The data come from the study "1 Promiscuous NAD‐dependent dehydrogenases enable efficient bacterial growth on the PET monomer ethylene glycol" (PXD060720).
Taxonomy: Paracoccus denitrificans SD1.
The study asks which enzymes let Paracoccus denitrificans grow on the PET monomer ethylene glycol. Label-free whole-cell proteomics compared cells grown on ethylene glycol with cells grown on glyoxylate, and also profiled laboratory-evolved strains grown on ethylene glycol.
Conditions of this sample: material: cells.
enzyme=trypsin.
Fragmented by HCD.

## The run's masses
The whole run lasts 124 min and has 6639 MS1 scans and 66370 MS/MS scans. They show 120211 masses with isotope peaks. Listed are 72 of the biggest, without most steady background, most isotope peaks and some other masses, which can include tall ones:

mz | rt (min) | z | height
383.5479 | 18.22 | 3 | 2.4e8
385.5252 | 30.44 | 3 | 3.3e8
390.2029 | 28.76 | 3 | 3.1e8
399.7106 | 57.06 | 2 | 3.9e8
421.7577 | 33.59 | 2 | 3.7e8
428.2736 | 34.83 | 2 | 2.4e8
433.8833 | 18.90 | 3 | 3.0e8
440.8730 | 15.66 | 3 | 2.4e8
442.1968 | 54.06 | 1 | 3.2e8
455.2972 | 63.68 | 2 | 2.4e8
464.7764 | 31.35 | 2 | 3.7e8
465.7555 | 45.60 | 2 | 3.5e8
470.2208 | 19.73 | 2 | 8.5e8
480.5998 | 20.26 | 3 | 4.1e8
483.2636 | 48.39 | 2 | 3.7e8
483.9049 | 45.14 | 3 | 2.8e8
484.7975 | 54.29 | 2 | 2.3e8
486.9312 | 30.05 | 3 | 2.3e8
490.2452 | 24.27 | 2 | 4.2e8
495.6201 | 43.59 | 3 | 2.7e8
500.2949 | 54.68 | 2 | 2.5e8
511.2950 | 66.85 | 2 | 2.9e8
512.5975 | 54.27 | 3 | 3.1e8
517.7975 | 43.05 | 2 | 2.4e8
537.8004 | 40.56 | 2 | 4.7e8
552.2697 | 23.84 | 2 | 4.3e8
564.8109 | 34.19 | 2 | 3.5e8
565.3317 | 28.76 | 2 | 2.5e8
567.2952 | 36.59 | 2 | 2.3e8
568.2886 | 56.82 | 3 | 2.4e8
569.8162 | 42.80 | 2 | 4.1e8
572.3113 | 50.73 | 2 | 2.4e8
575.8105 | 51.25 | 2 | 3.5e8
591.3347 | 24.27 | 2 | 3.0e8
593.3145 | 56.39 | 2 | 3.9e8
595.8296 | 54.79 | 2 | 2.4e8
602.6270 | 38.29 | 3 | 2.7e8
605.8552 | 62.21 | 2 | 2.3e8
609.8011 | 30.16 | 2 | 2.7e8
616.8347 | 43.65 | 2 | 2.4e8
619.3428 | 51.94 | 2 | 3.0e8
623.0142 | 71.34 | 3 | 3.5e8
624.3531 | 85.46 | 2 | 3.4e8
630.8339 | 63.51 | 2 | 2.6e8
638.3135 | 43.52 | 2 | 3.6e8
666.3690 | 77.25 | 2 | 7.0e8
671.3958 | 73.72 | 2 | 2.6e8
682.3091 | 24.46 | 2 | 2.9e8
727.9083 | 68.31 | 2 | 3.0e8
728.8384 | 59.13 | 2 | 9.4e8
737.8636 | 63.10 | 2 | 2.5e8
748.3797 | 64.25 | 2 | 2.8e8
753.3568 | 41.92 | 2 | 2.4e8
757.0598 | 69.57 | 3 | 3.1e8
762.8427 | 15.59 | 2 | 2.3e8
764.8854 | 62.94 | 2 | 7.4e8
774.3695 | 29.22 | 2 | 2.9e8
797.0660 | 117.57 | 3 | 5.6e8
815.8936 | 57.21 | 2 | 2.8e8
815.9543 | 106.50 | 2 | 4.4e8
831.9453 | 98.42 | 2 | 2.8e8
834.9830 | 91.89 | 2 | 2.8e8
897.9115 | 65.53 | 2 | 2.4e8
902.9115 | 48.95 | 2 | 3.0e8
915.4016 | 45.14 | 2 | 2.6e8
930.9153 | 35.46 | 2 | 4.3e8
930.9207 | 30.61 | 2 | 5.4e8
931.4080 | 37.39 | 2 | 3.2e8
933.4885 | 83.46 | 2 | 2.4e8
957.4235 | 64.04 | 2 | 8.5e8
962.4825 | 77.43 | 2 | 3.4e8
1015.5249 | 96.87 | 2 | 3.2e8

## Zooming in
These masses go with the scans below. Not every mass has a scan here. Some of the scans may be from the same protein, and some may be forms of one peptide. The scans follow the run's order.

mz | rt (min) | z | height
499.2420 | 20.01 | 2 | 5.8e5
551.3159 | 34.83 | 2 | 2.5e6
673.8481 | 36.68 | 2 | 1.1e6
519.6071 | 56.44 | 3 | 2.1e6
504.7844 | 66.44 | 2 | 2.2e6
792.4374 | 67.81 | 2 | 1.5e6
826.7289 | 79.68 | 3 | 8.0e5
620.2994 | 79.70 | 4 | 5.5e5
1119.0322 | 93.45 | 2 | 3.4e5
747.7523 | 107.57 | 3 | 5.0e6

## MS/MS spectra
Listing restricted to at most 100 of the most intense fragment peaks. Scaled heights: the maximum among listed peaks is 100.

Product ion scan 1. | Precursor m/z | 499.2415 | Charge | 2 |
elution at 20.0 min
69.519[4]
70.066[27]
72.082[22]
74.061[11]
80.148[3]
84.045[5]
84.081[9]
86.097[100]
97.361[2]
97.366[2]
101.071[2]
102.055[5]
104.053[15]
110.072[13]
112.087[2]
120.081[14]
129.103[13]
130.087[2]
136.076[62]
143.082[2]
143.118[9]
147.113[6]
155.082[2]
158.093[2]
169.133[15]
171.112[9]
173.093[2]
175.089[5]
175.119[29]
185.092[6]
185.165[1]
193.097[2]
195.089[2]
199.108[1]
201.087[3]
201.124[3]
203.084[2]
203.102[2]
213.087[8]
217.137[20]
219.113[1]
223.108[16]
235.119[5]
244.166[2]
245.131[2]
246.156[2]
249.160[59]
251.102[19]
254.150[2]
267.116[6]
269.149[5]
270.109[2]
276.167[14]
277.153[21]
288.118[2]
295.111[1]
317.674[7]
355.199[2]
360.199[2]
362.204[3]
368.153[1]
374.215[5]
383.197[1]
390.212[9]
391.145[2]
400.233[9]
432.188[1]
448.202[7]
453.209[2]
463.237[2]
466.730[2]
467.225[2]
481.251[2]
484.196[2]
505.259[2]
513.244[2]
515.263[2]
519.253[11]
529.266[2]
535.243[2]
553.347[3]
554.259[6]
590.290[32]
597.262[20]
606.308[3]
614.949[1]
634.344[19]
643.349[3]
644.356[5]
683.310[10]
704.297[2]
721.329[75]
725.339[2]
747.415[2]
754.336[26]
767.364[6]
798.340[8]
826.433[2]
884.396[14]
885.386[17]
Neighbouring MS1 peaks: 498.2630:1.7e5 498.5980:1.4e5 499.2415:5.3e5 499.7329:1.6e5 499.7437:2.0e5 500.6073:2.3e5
Suggested sequence: LYMAESQR (confidence 0.99)
Fragment annotation:
- imm. E-H2O, 84.045
- imm. L/I, 86.097
- imm. Q, 101.071
- imm. E, 102.055
- imm. M, 104.053
- imm. R-NH3, 112.087
- imm. Y, 136.076
- y1-NH3, 158.093
- internal AE-CO, 173.093
- internal MA-CO, 175.089
- y1, 175.119
- internal AE, 201.087
- internal MA, 203.084
- a2, 249.160
- internal YM-CO, 267.116
- internal AES-H2O, 270.109
- b2, 277.153
- internal AES, 288.118
- internal YM, 295.111
- y3, 390.212
- y4, 519.253
- y5, 590.290
- y6-NH3, 704.297
- y6, 721.329
- y7, 884.396

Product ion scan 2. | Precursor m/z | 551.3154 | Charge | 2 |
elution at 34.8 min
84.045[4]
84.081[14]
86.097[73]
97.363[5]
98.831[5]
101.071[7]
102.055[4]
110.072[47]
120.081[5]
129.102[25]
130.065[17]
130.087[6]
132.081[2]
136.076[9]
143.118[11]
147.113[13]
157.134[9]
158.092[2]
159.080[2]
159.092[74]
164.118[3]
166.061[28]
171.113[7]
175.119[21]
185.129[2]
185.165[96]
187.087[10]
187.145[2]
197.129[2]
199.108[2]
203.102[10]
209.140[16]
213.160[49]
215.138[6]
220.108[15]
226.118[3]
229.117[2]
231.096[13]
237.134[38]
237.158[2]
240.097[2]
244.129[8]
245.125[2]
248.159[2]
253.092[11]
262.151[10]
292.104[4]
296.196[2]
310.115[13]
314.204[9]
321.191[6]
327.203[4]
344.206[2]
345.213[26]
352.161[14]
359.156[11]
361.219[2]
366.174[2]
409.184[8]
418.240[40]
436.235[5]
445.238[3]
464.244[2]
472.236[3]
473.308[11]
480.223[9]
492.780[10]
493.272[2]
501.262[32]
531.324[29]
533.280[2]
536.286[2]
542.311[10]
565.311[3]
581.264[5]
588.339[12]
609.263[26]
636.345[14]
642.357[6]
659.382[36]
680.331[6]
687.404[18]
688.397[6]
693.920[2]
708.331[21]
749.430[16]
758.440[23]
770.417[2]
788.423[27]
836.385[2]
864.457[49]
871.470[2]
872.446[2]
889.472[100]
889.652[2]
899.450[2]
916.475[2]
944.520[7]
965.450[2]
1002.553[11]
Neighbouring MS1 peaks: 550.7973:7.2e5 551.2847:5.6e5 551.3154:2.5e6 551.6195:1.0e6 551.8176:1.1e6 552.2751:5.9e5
Suggested sequence: VLTEQLGVSR (confidence 0.99)
Fragment annotation:
- imm. E-H2O, 84.045
- imm. L/I, 86.097
- imm. Q, 101.071
- imm. E, 102.055
- internal LG-CO, 143.118
- y1-NH3, 158.092
- internal LG, 171.113
- y1, 175.119
- a2, 185.165
- internal LT-CO, 187.145
- internal LT-H2O, 197.129
- internal TE-CO, 203.102
- b2, 213.160
- internal LT, 215.138
- internal GVS-H2O, 226.118
- internal TE, 231.096
- internal GVS, 244.129
- y2-NH3, 245.125
- y2, 262.151
- b3-H2O, 296.196
- b3, 314.204
- y6-H2O 2+, 321.191
- internal TEQ, 359.156
- y3, 361.219
- y4, 418.240
- y8-H2O 2+, 436.235
- y8 2+, 445.238
- internal LTEQ, 472.236
- y9-H2O 2+, 492.780
- y9-NH3 2+, 493.272
- y5, 531.324
- precursor-H2O 2+, 542.311
- y6-NH3, 642.357
- y6, 659.382
- y7-H2O, 770.417
- y7, 788.423
- y8-H2O, 871.470
- y8-NH3, 872.446
- y8, 889.472
- y9, 1002.553
Further peaks fit a co-eluting peptide: VHDIANYIR (2+, m/z 550.80): b2 237.134, b3 352.161, b5 536.286, y4 565.311, y5 636.345, y6 749.430, y7 864.457

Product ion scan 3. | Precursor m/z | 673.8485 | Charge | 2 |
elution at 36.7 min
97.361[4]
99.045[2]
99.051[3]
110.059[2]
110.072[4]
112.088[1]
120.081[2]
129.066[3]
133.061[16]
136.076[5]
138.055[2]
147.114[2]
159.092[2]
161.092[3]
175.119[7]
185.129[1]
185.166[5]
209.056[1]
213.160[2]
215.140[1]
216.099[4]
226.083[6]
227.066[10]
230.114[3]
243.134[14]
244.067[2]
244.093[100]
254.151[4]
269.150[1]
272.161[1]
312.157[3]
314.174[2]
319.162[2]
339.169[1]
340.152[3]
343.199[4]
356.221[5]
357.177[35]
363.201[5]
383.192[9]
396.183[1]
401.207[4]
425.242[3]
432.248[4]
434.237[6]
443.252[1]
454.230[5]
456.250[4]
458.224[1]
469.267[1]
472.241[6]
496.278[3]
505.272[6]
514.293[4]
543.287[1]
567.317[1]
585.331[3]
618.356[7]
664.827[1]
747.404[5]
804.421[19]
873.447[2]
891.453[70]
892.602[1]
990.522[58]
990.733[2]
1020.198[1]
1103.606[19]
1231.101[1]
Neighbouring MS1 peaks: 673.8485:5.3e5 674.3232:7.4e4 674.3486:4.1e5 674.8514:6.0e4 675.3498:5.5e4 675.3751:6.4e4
Suggested sequence: DQIVSGELAASTR (confidence 0.99)
Fragment annotation:
- imm. R-NH3, 112.088
- y1, 175.119
- internal LA, 185.129
- internal IV-CO, 185.166
- internal IV, 213.160
- internal EL-CO, 215.140
- a2, 216.099
- b2-H2O, 226.083
- b2-NH3, 227.066
- internal AAS, 230.114
- internal EL, 243.134
- b2, 244.093
- b3-H2O, 339.169
- b3-NH3, 340.152
- internal LAAS, 343.199
- b3, 357.177
- y3, 363.201
- y4, 434.237
- b4, 456.250
- y5, 505.272
- y6, 618.356
- y7, 747.404
- y8, 804.421
- y9-H2O, 873.447
- y9, 891.453
- y10, 990.522
- y11, 1103.606

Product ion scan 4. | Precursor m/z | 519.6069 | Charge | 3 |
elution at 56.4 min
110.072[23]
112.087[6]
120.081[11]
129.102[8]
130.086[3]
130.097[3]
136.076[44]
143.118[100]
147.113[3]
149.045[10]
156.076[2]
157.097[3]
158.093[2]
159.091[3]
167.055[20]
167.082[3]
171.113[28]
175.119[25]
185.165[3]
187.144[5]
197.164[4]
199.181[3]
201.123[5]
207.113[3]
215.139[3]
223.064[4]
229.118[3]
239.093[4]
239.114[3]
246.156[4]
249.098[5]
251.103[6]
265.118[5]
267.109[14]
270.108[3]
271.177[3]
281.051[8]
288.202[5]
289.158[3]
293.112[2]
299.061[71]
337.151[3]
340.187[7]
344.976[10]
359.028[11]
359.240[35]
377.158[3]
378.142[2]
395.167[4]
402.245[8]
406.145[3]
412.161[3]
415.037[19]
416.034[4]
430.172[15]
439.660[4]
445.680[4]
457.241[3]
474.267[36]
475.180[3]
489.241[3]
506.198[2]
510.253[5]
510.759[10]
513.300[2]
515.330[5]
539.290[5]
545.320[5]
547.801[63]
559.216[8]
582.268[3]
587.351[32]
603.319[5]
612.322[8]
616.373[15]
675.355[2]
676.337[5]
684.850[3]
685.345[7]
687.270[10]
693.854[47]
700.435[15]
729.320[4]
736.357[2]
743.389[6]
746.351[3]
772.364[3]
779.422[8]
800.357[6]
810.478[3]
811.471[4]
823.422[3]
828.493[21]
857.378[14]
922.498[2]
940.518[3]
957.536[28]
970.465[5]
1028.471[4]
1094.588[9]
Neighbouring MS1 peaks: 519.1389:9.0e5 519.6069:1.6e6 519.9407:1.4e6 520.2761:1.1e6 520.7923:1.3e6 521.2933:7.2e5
Suggested sequence: AVYEHEQILDALR (confidence 0.99)
Fragment annotation:
- imm. H, 110.072
- imm. R-NH3, 112.087
- imm. Y, 136.076
- a2, 143.118
- y1-NH3, 158.093
- b2, 171.113
- y1, 175.119
- internal LD-CO, 201.123
- internal LD, 229.118
- internal EH-CO, 239.114
- internal EH-H2O, 249.098
- internal YE-CO, 265.118
- internal EH, 267.109
- y2-NH3, 271.177
- y2, 288.202
- internal YE, 293.112
- y3, 359.240
- internal HEQ-H2O, 377.158
- internal HEQ, 395.167
- internal YEH-H2O, 412.161
- internal YEH, 430.172
- y4-NH3, 457.241
- y4, 474.267
- y9-NH3 2+, 539.290
- y9 2+, 547.801
- internal YEHE, 559.216
- b5-H2O, 582.268
- y5, 587.351
- y10-H2O 2+, 603.319
- y10 2+, 612.322
- y11-H2O 2+, 684.850
- y11-NH3 2+, 685.345
- y11 2+, 693.854
- y6, 700.435
- b6, 729.320
- y12 2+, 743.389
- y7-H2O, 810.478
- y7-NH3, 811.471
- y7, 828.493
- b7, 857.378
- y8-NH3, 940.518
- y8, 957.536
- b8, 970.465
- y9, 1094.588

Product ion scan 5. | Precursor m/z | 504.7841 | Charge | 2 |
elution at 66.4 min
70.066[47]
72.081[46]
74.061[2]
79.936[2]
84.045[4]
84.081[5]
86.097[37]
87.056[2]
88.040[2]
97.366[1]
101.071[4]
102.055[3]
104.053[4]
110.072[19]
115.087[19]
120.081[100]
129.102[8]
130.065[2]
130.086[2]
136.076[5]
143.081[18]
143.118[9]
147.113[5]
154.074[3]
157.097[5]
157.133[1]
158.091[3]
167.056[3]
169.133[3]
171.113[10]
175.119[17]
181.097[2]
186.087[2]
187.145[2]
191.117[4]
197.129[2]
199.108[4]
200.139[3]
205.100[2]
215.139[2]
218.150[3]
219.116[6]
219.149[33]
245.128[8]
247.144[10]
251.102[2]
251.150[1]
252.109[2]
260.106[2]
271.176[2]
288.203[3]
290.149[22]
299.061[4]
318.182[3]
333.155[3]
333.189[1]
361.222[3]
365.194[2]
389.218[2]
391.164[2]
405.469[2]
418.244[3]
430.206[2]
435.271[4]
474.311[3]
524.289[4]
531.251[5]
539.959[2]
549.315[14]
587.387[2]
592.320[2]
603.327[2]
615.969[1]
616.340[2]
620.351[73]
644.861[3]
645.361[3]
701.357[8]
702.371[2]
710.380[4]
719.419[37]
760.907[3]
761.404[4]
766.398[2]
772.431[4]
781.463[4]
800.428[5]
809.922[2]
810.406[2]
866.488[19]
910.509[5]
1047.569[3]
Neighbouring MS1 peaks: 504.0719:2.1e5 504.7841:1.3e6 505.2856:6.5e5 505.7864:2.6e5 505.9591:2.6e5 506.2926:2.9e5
Suggested sequence: AAFVANFIR (confidence 0.99)
Fragment annotation:
- imm. V, 72.081
- imm. L/I, 86.097
- imm. N, 87.056
- a2, 115.087
- imm. F, 120.081
- b2, 143.081
- internal VA-CO, 143.118
- y1-NH3, 158.091
- internal VA, 171.113
- y1, 175.119
- internal AN, 186.087
- internal FV-CO, 219.149
- internal FV, 247.144
- y2-NH3, 271.176
- y2, 288.203
- b3, 290.149
- internal AFV, 318.182
- internal ANF, 333.155
- a4, 361.222
- b4, 389.218
- y3-NH3, 418.244
- y3, 435.271
- y4, 549.315
- y5-NH3, 603.327
- y5, 620.351
- y6, 719.419
- y7, 866.488

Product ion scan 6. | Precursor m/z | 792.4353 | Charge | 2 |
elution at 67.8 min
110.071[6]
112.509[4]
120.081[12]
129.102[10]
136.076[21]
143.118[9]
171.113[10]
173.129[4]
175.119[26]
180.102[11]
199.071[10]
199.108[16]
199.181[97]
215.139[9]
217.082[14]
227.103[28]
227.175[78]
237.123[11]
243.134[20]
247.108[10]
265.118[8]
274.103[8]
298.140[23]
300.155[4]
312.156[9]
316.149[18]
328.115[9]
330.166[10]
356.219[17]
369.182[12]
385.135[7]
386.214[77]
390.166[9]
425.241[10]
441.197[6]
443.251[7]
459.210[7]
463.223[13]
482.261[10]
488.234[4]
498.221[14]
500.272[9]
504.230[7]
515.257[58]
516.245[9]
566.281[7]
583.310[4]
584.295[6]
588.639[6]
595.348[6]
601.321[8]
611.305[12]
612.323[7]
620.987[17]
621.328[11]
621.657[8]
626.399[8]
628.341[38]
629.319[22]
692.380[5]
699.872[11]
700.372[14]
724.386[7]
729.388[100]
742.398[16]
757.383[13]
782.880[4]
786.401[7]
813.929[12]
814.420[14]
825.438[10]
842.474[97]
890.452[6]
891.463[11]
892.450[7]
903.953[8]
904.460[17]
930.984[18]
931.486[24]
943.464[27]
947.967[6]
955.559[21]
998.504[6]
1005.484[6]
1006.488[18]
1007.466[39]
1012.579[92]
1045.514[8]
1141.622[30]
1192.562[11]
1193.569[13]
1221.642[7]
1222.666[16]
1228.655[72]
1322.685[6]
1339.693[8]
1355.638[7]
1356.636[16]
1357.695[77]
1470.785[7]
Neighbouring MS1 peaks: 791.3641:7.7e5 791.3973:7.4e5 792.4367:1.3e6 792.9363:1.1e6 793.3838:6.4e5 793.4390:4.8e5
Suggested sequence: ILESEGLLTIEPNR (confidence 0.99)
Fragment annotation:
- internal GL-CO, 143.118
- internal GL, 171.113
- y1, 175.119
- internal ES-H2O, 199.071
- internal EP-CO, 199.108
- a2, 199.181
- internal LT, 215.139
- internal ES, 217.082
- internal EP, 227.103
- b2, 227.175
- internal LE, 243.134
- internal SEG, 274.103
- internal EGL, 300.155
- internal LES-H2O, 312.156
- internal LES, 330.166
- b3, 356.219
- y3, 386.214
- b4-H2O, 425.241
- b4, 443.251
- internal LESE, 459.210
- y4, 515.257
- a6, 601.321
- b6-H2O, 611.305
- y5, 628.341
- b6, 629.319
- b7-H2O, 724.386
- y6, 729.388
- b7, 742.398
- y7, 842.474
- y8, 955.559
- y9, 1012.579
- y10, 1141.622
- y11, 1228.655
- y12-H2O, 1339.693
- y12, 1357.695
- y13, 1470.785

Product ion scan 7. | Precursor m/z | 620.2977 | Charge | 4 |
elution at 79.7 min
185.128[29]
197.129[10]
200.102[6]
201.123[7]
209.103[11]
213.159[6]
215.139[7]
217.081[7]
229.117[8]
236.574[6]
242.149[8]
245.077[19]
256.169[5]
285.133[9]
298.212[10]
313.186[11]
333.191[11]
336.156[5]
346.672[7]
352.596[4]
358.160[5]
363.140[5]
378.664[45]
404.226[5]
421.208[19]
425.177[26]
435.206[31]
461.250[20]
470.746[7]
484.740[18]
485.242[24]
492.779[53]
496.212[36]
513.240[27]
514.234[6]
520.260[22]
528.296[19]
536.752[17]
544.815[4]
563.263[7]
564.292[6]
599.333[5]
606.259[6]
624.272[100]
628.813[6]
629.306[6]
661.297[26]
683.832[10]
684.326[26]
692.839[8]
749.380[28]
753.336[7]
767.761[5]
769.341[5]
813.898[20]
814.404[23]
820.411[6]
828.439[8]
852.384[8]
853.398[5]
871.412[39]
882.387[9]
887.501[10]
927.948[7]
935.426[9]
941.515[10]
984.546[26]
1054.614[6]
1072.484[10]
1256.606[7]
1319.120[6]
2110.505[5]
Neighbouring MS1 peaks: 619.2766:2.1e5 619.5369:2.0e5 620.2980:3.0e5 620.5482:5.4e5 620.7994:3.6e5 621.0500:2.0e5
Suggested sequence: HATDAQIDEIQALHDEMVGAWK (confidence 0.99)
Fragment annotation:
- internal AL, 185.128
- internal AQ, 200.102
- internal ID-CO, 201.123
- b2, 209.103
- internal TD, 217.081
- internal ID, 229.117
- internal QI, 242.149
- internal DE, 245.077
- internal AQI, 313.186
- y2, 333.191
- internal IDE, 358.160
- y3, 404.226
- b4, 425.177
- y4, 461.250
- b5, 496.212
- y9 2+, 536.752
- b6-H2O, 606.259
- b6, 624.272
- y11 2+, 628.813
- y12-H2O 2+, 683.832
- y12-NH3 2+, 684.326
- y12 2+, 692.839
- y13 2+, 749.380
- y14 2+, 813.898
- y14 2+ isotope, 814.404
- b8, 852.384
- y15 2+, 871.412
- y16 2+, 927.948
- y8, 935.426
- y9, 1072.484
- y11, 1256.606

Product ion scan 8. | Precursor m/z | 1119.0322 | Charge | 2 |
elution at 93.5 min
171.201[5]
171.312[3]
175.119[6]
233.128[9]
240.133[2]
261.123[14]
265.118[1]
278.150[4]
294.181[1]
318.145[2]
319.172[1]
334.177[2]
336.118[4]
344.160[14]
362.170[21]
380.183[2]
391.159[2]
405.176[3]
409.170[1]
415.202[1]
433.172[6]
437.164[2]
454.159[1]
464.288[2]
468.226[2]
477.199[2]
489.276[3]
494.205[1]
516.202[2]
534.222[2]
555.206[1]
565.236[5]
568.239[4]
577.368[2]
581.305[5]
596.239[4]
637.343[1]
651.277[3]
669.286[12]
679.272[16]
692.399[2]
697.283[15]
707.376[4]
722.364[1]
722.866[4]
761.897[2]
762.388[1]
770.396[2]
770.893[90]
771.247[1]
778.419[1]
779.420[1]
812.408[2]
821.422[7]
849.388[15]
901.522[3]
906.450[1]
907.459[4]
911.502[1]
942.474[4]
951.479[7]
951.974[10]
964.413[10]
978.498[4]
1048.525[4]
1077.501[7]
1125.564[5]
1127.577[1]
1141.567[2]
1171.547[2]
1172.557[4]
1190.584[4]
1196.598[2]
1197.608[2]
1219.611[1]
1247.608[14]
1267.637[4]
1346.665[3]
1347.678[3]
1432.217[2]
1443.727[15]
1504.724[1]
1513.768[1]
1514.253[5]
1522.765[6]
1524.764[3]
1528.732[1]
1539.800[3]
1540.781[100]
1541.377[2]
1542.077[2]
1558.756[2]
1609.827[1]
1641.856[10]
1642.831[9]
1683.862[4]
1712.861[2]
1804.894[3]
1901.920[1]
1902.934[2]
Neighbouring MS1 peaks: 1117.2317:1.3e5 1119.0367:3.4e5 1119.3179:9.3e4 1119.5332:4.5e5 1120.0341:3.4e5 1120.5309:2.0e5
Suggested sequence: no confident match

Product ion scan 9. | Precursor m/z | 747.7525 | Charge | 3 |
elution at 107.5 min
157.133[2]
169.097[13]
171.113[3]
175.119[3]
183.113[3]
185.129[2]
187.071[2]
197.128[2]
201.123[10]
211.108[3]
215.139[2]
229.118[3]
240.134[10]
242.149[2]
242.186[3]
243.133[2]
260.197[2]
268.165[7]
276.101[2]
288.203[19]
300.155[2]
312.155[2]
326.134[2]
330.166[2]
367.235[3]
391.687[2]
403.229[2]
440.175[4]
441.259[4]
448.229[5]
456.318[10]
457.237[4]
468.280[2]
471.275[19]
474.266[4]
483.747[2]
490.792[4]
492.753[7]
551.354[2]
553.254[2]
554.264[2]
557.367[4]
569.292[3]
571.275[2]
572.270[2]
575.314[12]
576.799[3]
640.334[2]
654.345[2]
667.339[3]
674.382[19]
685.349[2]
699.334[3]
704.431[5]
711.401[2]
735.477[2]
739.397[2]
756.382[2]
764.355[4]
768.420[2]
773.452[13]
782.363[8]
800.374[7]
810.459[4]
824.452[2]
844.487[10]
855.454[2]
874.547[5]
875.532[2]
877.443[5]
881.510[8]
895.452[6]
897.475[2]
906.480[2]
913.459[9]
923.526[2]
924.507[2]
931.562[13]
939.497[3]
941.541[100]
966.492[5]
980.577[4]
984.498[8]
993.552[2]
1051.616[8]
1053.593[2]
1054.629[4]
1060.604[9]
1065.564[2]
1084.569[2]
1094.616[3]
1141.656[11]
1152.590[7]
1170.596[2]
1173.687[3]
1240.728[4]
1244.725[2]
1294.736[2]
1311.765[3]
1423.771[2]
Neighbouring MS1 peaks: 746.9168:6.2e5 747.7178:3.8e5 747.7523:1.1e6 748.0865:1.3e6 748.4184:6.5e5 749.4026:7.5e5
Suggested sequence: no reliable match

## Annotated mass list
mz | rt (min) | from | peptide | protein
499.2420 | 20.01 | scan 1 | LYMAESQR | Transcriptional regulator, GntR family (A1B7G8)
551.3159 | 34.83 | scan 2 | VLTEQLGVSR | Transcriptional regulator, GntR family (A1B7G8)
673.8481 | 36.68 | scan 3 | DQIVSGELAASTR | Transcriptional regulator, GntR family (A1B7G8)
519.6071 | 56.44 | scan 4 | AVYEHEQILDALR | Transcriptional regulator, GntR family (A1B7G8)
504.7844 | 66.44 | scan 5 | AAFVANFIR | Transcriptional regulator, GntR family (A1B7G8)
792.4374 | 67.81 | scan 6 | ILESEGLLTIEPNR | Transcriptional regulator, GntR family (A1B7G8)
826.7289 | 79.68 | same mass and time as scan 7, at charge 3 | HATDAQIDEIQALHDEMVGAWK | Transcriptional regulator, GntR family (A1B7G8)
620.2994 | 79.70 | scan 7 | HATDAQIDEIQALHDEMVGAWK | Transcriptional regulator, GntR family (A1B7G8)
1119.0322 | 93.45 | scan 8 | unknown | -
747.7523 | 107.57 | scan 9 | unknown | -

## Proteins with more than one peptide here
- Scans 1, 2, 3, 4, 5, 6 and 7: 7 peptides of Transcriptional regulator, GntR family (Pden_3389, A1B7G8). These scans cover residues 13-34, 39-48, 57-70, 103-124, 154-161 and 179-191 of its 223 residues.